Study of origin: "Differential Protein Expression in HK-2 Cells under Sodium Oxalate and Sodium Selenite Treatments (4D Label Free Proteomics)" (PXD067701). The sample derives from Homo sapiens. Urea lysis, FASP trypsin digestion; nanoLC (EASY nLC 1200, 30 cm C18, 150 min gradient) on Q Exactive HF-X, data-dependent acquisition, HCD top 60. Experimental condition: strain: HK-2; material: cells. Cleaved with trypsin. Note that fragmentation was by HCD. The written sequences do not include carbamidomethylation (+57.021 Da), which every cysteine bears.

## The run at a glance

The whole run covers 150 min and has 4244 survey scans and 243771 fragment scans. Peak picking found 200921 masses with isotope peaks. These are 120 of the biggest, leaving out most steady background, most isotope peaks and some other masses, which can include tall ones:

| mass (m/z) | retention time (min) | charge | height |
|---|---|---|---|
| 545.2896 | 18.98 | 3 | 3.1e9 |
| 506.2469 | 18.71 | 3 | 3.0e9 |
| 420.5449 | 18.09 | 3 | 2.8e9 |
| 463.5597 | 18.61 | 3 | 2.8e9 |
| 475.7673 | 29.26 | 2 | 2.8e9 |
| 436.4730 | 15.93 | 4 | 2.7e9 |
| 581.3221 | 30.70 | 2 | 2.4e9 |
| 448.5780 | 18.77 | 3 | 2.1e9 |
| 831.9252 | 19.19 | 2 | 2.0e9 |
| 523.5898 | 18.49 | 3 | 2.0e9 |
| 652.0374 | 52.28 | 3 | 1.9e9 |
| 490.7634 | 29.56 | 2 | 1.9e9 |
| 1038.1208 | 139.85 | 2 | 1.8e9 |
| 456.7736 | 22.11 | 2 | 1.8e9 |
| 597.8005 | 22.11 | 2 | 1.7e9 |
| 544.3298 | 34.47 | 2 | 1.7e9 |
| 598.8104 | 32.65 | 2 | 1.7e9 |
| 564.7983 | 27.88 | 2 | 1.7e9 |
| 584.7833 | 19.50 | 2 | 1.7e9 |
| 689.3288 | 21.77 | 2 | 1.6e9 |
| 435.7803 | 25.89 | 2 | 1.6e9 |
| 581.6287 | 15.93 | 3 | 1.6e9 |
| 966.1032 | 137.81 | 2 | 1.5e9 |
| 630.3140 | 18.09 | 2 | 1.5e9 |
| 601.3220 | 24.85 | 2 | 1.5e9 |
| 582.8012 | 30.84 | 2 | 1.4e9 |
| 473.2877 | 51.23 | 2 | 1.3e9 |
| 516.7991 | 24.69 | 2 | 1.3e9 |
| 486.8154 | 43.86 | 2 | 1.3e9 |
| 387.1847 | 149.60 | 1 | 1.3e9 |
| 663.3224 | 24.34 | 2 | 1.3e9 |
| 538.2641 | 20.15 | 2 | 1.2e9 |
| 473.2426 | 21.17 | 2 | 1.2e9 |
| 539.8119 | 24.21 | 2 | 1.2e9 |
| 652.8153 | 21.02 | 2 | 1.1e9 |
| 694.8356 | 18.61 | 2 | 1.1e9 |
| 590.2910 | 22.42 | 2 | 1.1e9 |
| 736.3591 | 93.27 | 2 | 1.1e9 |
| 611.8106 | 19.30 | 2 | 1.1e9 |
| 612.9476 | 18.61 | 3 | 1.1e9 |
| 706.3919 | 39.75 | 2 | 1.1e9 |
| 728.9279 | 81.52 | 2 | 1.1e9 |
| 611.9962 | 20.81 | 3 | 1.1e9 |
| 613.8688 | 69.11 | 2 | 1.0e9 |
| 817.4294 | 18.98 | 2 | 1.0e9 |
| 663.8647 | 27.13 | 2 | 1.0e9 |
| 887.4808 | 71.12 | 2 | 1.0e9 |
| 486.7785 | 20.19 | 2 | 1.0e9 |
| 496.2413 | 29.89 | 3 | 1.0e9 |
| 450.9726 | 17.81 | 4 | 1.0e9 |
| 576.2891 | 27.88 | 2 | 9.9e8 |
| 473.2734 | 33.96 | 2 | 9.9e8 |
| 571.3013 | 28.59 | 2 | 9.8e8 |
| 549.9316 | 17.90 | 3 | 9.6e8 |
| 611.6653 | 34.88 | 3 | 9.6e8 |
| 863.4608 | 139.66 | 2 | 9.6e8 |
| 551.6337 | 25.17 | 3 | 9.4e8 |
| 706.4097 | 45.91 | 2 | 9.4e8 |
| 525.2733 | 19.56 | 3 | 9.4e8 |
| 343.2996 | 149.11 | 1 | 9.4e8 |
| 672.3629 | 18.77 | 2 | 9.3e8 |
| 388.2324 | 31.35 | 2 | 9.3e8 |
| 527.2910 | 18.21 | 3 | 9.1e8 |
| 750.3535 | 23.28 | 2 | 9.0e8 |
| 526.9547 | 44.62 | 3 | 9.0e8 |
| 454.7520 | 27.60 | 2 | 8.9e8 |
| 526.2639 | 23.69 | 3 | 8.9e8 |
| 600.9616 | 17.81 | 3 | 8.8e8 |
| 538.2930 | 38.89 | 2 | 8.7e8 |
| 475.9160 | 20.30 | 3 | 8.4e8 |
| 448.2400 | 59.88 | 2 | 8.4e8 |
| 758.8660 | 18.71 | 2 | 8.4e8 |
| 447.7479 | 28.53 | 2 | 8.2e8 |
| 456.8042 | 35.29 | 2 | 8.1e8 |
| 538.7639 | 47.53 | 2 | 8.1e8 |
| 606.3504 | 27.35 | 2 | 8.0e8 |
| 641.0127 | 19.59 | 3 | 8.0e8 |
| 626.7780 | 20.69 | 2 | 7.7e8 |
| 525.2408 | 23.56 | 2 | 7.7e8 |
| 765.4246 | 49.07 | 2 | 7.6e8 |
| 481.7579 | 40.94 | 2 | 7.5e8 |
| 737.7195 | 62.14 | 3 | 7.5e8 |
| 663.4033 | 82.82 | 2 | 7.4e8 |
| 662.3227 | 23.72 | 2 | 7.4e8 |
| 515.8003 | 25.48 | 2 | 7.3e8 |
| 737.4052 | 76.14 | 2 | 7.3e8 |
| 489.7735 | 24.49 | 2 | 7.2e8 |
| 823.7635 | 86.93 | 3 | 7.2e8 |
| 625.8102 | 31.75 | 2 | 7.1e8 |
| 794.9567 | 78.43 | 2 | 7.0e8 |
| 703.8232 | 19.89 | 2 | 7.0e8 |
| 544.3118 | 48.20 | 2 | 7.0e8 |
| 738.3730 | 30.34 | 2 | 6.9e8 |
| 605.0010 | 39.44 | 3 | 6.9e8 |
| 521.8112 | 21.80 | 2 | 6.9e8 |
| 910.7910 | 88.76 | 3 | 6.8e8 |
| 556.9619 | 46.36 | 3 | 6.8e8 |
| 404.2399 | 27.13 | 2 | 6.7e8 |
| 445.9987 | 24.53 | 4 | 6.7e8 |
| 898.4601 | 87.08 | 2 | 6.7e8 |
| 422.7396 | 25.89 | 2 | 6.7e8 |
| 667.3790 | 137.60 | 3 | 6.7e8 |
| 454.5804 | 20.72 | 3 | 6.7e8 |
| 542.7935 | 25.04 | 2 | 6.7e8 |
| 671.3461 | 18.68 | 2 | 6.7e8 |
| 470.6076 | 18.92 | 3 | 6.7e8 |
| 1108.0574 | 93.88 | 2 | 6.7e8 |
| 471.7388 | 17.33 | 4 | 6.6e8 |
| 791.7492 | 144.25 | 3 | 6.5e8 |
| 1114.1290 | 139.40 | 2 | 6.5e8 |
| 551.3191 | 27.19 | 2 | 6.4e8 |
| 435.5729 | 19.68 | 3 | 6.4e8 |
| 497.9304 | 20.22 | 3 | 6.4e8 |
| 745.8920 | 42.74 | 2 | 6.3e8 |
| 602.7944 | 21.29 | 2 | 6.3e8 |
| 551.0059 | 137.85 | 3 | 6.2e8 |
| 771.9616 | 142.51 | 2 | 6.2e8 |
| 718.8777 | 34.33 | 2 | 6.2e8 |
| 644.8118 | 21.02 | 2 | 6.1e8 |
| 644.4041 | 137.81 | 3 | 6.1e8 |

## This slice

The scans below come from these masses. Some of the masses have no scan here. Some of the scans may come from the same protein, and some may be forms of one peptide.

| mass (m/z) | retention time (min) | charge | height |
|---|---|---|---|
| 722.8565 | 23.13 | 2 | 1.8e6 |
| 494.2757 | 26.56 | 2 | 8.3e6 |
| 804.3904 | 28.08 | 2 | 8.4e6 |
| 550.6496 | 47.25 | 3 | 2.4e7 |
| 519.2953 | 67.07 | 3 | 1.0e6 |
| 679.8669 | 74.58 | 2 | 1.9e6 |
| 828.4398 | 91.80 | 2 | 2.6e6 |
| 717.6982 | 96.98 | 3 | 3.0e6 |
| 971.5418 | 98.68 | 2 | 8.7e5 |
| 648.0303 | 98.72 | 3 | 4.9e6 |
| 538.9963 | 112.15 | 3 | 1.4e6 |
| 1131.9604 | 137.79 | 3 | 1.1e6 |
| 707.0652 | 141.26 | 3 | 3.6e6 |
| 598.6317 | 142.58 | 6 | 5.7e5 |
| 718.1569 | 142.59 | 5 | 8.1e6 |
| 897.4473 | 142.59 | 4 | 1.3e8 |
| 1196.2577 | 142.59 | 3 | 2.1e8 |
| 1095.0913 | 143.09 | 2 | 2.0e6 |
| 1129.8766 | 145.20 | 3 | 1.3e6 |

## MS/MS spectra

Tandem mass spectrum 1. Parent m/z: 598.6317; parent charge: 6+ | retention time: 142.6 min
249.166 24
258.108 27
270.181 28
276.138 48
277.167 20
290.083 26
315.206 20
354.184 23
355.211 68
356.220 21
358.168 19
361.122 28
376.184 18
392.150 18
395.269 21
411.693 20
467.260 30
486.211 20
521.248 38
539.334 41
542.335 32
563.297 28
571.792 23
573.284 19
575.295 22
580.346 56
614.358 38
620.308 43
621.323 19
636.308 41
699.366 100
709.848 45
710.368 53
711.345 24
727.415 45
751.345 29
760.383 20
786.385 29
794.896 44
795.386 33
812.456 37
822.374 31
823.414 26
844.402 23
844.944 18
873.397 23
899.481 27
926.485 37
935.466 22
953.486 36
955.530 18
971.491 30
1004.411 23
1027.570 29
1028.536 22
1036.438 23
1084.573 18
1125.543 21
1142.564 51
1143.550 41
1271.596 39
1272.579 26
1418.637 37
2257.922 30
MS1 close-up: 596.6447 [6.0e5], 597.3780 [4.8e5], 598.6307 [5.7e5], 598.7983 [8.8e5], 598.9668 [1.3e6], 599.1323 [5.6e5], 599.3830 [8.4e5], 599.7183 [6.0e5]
Candidates, best first:
* FQSSAVMALQEACEAYLVGLFEDTNLCAIHAK (prob. 0.90)
Ions assigned:
270.181 internal LVG
276.138 b2
355.211 y3
361.122 internal EAC
392.150 internal FED
521.248 b5
539.334 y5
563.297 y15^3+
571.792 y10^2+
620.308 b6
636.308 y11^2+
699.366 y6
709.848 y12^2+
751.345 b7
786.385 y14-NH3^2+
794.896 y14^2+
812.456 y7
822.374 b8
926.485 y8
935.466 b9
1125.543 y10-NH3
1142.564 y10
1271.596 y11

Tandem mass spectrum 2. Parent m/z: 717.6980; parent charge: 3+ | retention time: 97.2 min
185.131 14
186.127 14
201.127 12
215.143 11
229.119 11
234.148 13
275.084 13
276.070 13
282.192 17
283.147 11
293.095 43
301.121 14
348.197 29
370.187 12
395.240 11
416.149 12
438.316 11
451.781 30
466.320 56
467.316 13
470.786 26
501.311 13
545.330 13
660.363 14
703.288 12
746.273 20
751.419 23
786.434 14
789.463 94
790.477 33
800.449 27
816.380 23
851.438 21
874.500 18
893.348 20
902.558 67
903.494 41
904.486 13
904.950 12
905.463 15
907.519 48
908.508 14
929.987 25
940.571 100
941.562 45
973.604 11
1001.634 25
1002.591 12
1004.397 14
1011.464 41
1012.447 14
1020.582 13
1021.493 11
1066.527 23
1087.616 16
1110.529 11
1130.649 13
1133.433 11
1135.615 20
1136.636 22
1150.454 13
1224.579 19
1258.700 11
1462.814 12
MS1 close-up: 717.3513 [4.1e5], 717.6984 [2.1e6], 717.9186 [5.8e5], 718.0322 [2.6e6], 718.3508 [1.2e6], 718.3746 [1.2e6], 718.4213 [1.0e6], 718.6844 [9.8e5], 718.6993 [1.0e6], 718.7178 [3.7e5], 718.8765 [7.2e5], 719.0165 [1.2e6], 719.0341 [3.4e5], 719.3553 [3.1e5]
Candidates, best first:
* RVPLPPELVEQFGHMQCN (prob. 0.99)
Ions assigned:
275.084 y2-H2O
276.070 y2-NH3
282.192 b5^2+
293.095 y2
395.240 b7^2+
451.781 b8^2+
466.320 b4
501.311 b9^2+
746.273 y6
789.463 b7
800.449 b14^2+
893.348 y7
902.558 b8
929.987 b16^2+
1001.634 b9
1004.397 y8-NH3
1130.649 b10
1133.433 y9-NH3
1150.454 y9
1258.700 b11
1462.814 b13

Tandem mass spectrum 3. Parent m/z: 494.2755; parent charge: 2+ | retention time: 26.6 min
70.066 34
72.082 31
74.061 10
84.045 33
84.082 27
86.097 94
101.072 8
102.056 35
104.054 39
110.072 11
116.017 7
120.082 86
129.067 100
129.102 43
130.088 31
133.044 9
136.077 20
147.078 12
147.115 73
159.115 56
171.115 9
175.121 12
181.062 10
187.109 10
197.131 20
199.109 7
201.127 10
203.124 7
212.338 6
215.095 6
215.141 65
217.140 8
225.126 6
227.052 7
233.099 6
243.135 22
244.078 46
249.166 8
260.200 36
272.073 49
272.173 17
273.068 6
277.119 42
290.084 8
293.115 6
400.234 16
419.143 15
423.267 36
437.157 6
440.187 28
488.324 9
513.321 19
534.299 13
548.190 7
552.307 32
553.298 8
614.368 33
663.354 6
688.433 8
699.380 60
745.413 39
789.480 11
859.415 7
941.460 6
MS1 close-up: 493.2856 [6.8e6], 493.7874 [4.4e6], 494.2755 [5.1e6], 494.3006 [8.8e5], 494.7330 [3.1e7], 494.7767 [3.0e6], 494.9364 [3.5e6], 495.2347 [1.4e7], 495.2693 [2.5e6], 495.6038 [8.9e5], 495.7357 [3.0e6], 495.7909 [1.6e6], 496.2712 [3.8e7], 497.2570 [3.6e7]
Candidates, best first:
* EIMTLQPR (prob. 0.90)
Ions assigned:
70.066 imm. P
74.061 imm. T
84.045 imm. E-H2O
86.097 imm. L/I
101.072 imm. Q
102.056 a1
104.054 imm. M
175.121 y1
215.141 a2
225.126 b2-H2O
243.135 b2
272.173 y2
400.234 y3
513.321 y4
614.368 y5
745.413 y6

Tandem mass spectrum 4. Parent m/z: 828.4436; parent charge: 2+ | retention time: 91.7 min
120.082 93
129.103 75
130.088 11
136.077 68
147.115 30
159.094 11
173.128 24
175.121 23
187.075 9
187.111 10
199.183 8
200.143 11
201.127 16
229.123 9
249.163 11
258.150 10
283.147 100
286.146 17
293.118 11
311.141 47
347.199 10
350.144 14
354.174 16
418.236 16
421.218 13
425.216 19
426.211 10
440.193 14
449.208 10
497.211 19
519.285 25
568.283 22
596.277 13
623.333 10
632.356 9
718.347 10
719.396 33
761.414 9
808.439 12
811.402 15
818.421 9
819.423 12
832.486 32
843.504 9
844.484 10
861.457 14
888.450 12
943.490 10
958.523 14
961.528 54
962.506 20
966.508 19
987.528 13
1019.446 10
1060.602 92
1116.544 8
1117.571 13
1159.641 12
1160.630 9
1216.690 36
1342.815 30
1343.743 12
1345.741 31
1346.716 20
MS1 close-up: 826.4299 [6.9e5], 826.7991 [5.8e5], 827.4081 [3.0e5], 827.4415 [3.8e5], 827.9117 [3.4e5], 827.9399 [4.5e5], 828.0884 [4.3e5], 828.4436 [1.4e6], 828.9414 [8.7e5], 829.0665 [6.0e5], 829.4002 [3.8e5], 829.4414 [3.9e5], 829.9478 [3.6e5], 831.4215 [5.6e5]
Candidates, best first:
* FYEGVVELSLTAAEK (prob. 0.99)
Ions assigned:
120.082 imm. F
129.103 y1-H2O
130.088 y1-NH3
136.077 imm. Y
147.115 y1
173.128 internal LS-CO
187.075 internal EG
201.127 internal LS
258.150 y2-H2O
283.147 a2
293.118 internal YE
311.141 b2
347.199 y3
418.236 y4
440.193 b3
449.208 internal YEGV
497.211 b4
519.285 y5
568.283 a5
596.277 b5
632.356 y6
719.396 y7
819.423 prec-H2O^2+
832.486 y8
961.528 y9
1060.602 y10
1159.641 y11
1216.690 y12
1345.741 y13

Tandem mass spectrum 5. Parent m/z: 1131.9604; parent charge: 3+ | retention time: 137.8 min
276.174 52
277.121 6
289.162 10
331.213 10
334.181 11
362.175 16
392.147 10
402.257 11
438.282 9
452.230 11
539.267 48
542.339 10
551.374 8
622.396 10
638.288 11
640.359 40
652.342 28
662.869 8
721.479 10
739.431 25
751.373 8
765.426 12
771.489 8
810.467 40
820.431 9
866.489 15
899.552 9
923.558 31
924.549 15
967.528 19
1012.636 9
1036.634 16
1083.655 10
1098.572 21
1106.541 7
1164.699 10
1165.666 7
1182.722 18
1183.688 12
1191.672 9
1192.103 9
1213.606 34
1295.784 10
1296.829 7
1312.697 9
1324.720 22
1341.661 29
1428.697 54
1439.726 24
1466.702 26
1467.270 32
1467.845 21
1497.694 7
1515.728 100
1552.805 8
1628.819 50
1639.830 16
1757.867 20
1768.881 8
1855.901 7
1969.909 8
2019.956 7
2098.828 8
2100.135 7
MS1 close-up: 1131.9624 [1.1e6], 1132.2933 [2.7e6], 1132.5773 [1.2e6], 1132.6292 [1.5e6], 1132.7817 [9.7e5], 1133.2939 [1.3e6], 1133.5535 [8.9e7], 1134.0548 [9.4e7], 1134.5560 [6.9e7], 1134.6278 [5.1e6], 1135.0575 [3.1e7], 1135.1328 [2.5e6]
Candidates, best first:
* SVFKPIVQIAVIENSESLDCQLLAVTHAGVR (prob. 0.99)
Ions assigned:
331.213 y3
334.181 b3
402.257 y4
542.339 b10^2+
622.396 internal PIVQIA
640.359 y6
662.869 y12^2+
739.431 y7
771.489 b7
810.467 y8
820.431 y15^2+
899.552 b8
923.558 y9
1012.636 b9
1036.634 y10
1083.655 b10
1106.541 y20^2+
1164.699 y11
1182.722 b11
1295.784 b12
1324.720 y12
1439.726 y13
1552.805 y14
1639.830 y15
1768.881 y16
1855.901 y17

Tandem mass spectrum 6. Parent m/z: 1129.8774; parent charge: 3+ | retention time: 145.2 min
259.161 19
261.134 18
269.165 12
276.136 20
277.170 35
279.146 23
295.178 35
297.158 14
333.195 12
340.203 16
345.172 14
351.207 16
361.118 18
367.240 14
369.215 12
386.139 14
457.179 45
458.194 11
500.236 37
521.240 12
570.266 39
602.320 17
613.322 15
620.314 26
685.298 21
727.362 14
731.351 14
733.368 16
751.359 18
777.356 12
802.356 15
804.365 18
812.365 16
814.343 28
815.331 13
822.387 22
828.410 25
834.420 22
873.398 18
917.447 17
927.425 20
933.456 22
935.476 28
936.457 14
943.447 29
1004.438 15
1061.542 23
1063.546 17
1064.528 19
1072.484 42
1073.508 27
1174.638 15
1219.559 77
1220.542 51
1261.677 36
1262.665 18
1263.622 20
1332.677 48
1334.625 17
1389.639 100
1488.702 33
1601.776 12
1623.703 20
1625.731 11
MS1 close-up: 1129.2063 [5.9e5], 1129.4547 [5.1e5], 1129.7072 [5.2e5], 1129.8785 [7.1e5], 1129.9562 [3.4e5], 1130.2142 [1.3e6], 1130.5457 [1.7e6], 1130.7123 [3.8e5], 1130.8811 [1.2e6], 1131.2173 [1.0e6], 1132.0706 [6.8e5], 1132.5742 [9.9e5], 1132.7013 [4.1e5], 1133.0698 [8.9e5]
Compared with scan 1, the neutral mass is about 199.14 Da lighter. Recurring here: scan 1's b2, b5, b6, b7, b8 and b9. Moved by the same mass: scan 1's y5 to 340.203 (y3 here), y6 to 500.236 (y4 here), y7 to 613.322 (y5 here), y8 to 727.362 (y6 here), y10 to 943.447 (y8 here).
Candidates, best first:
* FQSSAVMALQEACEAYLVGLFEDTNLCAIH (prob. 0.99)
Ions assigned:
269.165 y2
276.136 b2
340.203 y3
361.118 internal EAC
500.236 y4
521.240 b5
613.322 y5
620.314 b6
727.362 y6
751.359 b7
804.365 b8-H2O
822.387 b8
828.410 y7
917.447 b9-H2O
935.476 b9
943.447 y8
1063.546 b10
1072.484 y9
1219.559 y10
1263.622 b12
1389.639 y12
1488.702 y13
1623.703 b15

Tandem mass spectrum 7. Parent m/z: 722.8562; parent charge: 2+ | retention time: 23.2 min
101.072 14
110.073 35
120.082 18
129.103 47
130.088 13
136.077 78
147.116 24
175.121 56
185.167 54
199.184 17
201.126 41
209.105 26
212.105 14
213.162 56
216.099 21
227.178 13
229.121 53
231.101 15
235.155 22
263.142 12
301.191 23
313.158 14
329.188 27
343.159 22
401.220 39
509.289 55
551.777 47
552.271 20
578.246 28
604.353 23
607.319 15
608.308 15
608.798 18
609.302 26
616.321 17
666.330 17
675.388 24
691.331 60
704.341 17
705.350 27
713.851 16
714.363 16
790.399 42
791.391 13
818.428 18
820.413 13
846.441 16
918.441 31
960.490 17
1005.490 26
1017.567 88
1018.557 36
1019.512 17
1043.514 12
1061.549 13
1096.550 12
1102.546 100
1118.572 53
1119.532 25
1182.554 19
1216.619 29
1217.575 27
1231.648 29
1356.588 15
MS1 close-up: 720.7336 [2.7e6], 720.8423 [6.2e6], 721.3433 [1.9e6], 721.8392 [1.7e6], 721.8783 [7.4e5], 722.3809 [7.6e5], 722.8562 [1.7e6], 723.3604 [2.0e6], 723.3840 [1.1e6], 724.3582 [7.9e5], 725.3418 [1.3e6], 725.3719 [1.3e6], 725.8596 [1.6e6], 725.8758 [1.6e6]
Candidates, best first:
* VENPSQVLNCER (prob. 0.99)
Ions assigned:
101.072 imm. Q
175.121 y1
201.126 a2
229.121 b2
551.777 y9^2+
578.246 y4
608.798 y10^2+
609.302 y10^2+ iso1
691.331 y5
713.851 prec-H2O^2+
790.399 y6
1005.490 y8
1102.546 y9

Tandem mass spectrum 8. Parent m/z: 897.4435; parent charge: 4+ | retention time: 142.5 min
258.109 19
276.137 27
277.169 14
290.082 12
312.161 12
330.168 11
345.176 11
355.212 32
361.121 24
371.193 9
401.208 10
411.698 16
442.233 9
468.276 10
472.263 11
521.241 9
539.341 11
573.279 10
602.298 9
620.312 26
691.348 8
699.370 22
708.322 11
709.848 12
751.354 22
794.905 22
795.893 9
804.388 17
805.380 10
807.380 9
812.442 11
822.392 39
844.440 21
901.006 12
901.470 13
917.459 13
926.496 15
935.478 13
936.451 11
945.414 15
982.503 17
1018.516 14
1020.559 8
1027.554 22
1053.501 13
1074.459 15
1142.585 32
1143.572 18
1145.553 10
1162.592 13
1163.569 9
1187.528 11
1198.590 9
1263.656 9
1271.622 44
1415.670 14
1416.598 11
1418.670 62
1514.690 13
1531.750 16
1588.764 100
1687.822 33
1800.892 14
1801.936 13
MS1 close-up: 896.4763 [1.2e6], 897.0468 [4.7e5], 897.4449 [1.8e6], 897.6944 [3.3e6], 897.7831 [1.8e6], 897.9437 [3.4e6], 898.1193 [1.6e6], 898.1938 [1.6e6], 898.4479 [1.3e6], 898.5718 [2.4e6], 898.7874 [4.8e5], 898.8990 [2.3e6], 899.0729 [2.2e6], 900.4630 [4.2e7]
Same neutral mass as scan 1, at another charge and at about the same time. Recurring here: that scan's y5, y6, y7, y8, y10, y11, y12^2+ and y14^2+.
Candidates, best first:
* FQSSAVMALQEACEAYLVGLFEDTNLCAIHAK (prob. 0.99)
Ions assigned:
258.109 internal QE
276.137 b2
290.082 internal CE
355.212 y3
361.121 internal EAC
442.233 internal ALQE
521.241 b5
539.341 y5
602.298 b6-H2O
620.312 b6
699.370 y6
709.848 y12^2+
751.354 b7
794.905 y14^2+
804.388 b8-H2O
805.380 b8-NH3
812.442 y7
822.392 b8
844.440 y15^2+
917.459 b9-H2O
926.496 y8
935.478 b9
982.503 y17^2+
1027.554 y9
1142.585 y10
1162.592 y20^2+
1271.622 y11
1418.670 y12
1531.750 y13

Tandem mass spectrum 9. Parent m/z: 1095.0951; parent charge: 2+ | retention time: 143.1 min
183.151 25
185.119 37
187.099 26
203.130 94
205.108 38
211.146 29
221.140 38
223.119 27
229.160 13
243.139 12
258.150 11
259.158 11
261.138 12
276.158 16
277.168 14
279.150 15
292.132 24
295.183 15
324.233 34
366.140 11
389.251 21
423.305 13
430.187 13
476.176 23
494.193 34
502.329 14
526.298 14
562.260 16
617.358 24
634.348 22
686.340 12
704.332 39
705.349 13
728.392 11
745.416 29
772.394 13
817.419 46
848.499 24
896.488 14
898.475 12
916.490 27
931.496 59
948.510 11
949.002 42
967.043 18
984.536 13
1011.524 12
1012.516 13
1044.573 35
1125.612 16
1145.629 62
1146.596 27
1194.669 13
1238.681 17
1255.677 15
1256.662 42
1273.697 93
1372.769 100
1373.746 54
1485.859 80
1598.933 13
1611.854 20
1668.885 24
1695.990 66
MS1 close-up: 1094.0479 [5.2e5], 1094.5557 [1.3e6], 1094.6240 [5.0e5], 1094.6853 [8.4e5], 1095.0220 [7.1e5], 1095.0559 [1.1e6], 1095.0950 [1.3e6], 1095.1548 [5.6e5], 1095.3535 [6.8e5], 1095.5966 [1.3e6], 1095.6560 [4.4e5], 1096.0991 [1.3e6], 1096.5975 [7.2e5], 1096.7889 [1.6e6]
Candidates, best first:
* AGYSDPILVQTLWQDIIEK (prob. 0.99)
Ions assigned:
183.151 internal PI-CO
211.146 internal PI
243.139 internal IE
258.150 y2-H2O
276.158 y2
292.132 b3
324.233 internal PIL
494.193 b5
502.329 y4
617.358 y5
704.332 b7
728.392 y6-NH3
745.416 y6
817.419 b8
848.499 y14^2+
898.475 b9-H2O
916.490 b9
931.496 y7
1044.573 y8
1145.629 y9
1255.677 y10-H2O
1256.662 y10-NH3
1273.697 y10
1372.769 y11
1485.859 y12
1598.933 y13
1695.990 y14

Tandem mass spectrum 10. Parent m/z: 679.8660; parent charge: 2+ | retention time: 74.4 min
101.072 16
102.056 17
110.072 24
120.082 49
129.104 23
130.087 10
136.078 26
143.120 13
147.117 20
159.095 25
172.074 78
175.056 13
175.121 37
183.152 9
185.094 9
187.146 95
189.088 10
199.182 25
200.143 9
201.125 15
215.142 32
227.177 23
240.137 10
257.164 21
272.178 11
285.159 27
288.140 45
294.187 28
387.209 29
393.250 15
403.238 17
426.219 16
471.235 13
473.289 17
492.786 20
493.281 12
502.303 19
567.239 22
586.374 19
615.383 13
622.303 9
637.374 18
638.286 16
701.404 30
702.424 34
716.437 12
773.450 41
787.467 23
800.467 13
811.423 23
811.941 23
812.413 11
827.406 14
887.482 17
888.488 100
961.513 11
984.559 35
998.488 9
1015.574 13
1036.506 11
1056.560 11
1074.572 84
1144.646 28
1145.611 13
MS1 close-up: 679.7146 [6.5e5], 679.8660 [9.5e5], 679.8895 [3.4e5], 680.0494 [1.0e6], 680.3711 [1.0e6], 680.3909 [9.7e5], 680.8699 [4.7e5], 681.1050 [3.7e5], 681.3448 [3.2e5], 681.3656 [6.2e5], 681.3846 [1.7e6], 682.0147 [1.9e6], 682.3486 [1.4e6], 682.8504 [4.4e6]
Candidates, best first:
* GNIWDASLVVER (prob. 0.99)
Ions assigned:
102.056 imm. E
159.095 imm. W
172.074 b2
175.121 y1
257.164 a3
285.159 b3
403.238 y3
471.235 b4
502.303 y4
615.383 y5
702.424 y6
773.450 y7
888.488 y8
1056.560 y9-H2O
1074.572 y9

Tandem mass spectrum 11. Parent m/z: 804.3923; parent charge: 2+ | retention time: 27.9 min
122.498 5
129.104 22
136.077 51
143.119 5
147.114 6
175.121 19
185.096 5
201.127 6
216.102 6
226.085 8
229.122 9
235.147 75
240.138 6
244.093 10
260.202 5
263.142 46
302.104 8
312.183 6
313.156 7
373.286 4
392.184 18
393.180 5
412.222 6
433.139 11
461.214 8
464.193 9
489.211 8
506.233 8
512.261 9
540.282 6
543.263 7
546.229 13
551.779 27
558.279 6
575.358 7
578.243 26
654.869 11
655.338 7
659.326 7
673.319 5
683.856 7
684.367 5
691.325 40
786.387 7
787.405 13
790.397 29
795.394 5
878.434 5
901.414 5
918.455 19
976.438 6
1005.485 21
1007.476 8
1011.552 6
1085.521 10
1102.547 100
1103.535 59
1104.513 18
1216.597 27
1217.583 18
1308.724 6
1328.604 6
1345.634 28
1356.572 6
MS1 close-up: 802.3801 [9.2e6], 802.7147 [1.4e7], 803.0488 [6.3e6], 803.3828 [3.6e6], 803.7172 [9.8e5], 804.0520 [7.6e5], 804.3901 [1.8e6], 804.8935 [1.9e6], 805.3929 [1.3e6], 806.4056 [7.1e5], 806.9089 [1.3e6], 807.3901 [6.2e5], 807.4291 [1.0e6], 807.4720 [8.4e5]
Compared with scan 7, this peptide measures about 163.07 Da heavier. Shared peaks include that scan's y1, y4, y5, y6, y8, y9 and y9^2+. Shifted by that mass: that scan's b2 to 392.184 (b3 here).
Candidates, best first:
* YVENPSQVLNCER (prob. 0.99)
Ions assigned:
136.077 imm. Y
175.121 y1
185.096 internal PS
201.127 internal VE-CO
216.102 internal SQ
229.122 internal VE
235.147 a2
263.142 b2
313.156 internal PSQ
392.184 b3
412.222 internal PSQV
464.193 y3
489.211 b4-NH3
506.233 b4
543.263 y9-NH3^2+
551.779 y9^2+
578.243 y4
673.319 y11^2+
691.325 y5
790.397 y6
795.394 prec-H2O^2+
901.414 y7-NH3
918.455 y7
1005.485 y8
1085.521 y9-NH3
1102.547 y9
1216.597 y10
1328.604 y11-NH3
1345.634 y11

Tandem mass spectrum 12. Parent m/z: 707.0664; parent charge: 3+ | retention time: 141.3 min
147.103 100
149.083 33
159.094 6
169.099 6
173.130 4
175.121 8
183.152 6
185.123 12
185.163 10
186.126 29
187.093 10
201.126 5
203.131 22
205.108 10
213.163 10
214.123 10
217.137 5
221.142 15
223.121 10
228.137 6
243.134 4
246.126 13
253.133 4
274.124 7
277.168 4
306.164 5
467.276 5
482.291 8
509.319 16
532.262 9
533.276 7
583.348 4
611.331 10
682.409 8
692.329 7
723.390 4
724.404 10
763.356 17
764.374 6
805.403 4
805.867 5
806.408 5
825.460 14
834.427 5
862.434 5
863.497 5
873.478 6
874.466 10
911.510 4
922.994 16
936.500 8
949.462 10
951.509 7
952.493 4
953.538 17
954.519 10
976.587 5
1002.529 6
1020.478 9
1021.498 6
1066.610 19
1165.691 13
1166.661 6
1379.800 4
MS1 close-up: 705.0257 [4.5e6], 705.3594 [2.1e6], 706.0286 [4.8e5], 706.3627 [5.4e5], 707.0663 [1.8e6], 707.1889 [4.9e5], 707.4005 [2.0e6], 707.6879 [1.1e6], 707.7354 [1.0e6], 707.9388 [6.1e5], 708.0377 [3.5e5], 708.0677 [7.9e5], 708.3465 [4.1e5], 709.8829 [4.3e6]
Candidates, best first:
* NVQDIK[+43.0058]NVVLQTLEGHLR (prob. 0.70)
* [+43.0058]-NVQDIKNVVLQTLEGHLR (prob. 0.10)
These differ only in where the modification sits.
Ions assigned (best match):
175.121 y1
186.126 a2
214.123 b2
306.164 y5^2+
482.291 y4
583.348 y10^2+
611.331 y5
723.390 b6-H2O
724.404 y6
825.460 y7
936.500 b8-H2O
953.538 y16^2+
954.519 b8
1066.610 y9
1165.691 y10
1166.661 b10

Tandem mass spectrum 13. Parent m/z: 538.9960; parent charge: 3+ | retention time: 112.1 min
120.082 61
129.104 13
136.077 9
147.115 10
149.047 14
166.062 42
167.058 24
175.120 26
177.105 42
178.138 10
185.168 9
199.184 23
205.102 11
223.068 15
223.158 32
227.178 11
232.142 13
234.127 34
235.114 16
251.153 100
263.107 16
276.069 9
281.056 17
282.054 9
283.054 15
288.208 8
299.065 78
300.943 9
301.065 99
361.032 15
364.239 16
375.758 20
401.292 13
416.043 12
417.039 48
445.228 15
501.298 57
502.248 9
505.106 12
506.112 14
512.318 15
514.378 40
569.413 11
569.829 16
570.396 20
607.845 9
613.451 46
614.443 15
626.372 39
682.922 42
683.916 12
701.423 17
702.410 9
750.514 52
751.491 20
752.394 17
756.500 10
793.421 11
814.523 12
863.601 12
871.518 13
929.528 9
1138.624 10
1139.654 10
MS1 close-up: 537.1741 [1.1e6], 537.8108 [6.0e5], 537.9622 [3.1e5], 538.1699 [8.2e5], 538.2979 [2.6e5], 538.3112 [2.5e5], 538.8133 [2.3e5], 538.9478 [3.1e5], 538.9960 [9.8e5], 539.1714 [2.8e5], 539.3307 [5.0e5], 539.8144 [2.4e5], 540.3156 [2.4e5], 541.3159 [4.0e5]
Candidates, best first:
* LHLLDCIHVLLIR (prob. 0.99)
Ions assigned:
175.120 y1
223.158 a2
251.153 b2
288.208 y2
364.239 b3
375.758 y6^2+
401.292 y3
501.298 y12^3+
512.318 y8^2+
514.378 y4
569.829 y9^2+
607.845 b10^2+
613.451 y5
626.372 y10^2+
682.922 y11^2+
750.514 y6
752.394 b6
863.601 y7

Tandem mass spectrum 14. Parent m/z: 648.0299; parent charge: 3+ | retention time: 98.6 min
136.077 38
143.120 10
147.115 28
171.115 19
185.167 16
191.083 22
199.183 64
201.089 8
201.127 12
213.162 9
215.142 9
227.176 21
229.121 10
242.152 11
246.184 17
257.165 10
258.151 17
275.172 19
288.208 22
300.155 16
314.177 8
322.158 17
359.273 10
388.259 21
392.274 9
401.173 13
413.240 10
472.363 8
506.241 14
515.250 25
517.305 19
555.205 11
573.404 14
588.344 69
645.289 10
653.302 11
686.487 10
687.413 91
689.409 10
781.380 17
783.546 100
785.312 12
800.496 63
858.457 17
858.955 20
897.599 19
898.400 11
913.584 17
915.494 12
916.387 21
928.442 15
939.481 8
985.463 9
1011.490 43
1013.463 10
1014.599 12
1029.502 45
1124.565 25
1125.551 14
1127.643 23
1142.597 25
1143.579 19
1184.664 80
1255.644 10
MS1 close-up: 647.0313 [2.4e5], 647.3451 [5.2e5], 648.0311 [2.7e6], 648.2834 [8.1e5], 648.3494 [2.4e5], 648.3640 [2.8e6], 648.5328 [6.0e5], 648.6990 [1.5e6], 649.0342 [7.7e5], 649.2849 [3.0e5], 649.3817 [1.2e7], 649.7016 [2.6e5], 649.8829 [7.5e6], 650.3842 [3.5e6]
Candidates, best first:
* LLCEHQFTIIVAELQK (prob. 0.99)
Ions assigned:
143.120 internal VA-CO
147.115 y1
171.115 internal VA
185.167 internal IV-CO
199.183 a2
201.089 internal AE
213.162 internal IV
215.142 internal TI
227.176 b2
242.152 internal LQ
257.165 y2-H2O
258.151 y2-NH3
275.172 y2
314.177 internal AEL
388.259 y3
506.241 b8-H2O^2+
515.250 b8^2+
517.305 y4
555.205 internal CEHQ
588.344 y5
653.302 b5
687.413 y6
781.380 b6
800.496 y7
858.457 y14^2+
858.955 y14^2+ iso1
913.584 y8
928.442 b7
1011.490 b8-H2O
1029.502 b8
1124.565 b9-H2O
1125.551 b9-NH3
1142.597 b9
1255.644 b10

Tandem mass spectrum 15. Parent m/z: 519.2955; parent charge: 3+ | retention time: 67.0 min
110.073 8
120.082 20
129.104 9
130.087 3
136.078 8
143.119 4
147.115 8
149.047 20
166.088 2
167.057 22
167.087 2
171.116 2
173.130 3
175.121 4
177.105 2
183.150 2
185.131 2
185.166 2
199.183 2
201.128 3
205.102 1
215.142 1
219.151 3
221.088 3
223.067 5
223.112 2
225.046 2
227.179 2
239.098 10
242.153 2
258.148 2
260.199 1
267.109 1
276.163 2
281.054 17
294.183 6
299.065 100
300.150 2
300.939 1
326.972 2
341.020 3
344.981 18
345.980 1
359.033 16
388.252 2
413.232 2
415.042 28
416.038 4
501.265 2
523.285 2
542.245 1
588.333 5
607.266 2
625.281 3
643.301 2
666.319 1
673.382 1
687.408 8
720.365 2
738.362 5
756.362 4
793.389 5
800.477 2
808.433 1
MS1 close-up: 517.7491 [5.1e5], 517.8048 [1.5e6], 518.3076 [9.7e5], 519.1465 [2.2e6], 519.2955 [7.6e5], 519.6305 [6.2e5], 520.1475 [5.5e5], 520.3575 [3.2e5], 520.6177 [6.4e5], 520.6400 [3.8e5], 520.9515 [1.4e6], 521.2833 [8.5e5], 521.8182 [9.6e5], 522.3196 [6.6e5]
Compared with scan 14, this peptide measures about 386.20 Da lighter. The peaks in common include scan 14's y1, y3, y5, y6 and y7. Shifted by that mass: scan 14's b7 to 542.245 (b4 here).
Candidates, best first:
* EHQFTIIVAELQK (prob. 0.90)
Ions assigned:
110.073 imm. H
120.082 imm. F
129.104 y1-H2O
130.087 y1-NH3
147.115 y1
258.148 y2-NH3
267.109 b2
388.252 y3
542.245 b4
588.333 y5
625.281 b5-H2O
687.408 y6
738.362 b6-H2O
756.362 b6
800.477 y7

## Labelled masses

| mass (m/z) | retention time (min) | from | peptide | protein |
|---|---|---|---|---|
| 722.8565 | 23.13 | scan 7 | VENPSQVLNCER | NUP155 |
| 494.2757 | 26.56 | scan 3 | EIMTLQPR | FLOT2 |
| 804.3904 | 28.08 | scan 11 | YVENPSQVLNCER | NUP155 |
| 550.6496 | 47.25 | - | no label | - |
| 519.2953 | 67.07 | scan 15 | EHQFTIIVAELQK | NUP155 |
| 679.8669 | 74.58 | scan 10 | GNIWDASLVVER | NUP155 |
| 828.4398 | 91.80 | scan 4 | FYEGVVELSLTAAEK | NUP155 |
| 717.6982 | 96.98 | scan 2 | RVPLPPELVEQFGHMQCN | NUP155 |
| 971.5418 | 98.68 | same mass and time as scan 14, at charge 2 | LLCEHQFTIIVAELQK | NUP155 |
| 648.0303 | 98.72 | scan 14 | LLCEHQFTIIVAELQK | NUP155 |
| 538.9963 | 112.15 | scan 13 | LHLLDCIHVLLIR | NUP155 |
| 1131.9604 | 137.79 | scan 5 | SVFKPIVQIAVIENSESLDCQLLAVTHAGVR | NUP155 |
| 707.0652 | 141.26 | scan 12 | NVQDIK[+43.0058]NVVLQTLEGHLR (uncertain) | FLOT2, if the peptide is right |
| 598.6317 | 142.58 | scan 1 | FQSSAVMALQEACEAYLVGLFEDTNLCAIHAK | H3C1 |
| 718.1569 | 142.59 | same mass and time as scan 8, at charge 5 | FQSSAVMALQEACEAYLVGLFEDTNLCAIHAK | H3C1 |
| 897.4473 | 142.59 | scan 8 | FQSSAVMALQEACEAYLVGLFEDTNLCAIHAK | H3C1 |
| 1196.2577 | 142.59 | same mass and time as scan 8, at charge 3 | FQSSAVMALQEACEAYLVGLFEDTNLCAIHAK | H3C1 |
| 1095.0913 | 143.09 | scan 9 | AGYSDPILVQTLWQDIIEK | NUP155 |
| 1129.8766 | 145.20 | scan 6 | FQSSAVMALQEACEAYLVGLFEDTNLCAIH | H3C1 |

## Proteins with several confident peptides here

- Scans 1, 6 and 8: 2 peptides of Histone H3.1 (H3C1, P68431). These scans cover residues 85-116 of its 136 residues.
- Scans 2, 4, 5, 7, 9, 10, 11, 13, 14 and 15: 10 peptides of Nuclear pore complex protein Nup155 (NUP155, O75694). These scans cover residues 86-103, 337-367, 675-686, 797-812, 925-939, 1209-1227 and 1321-1346 of its 1391 residues.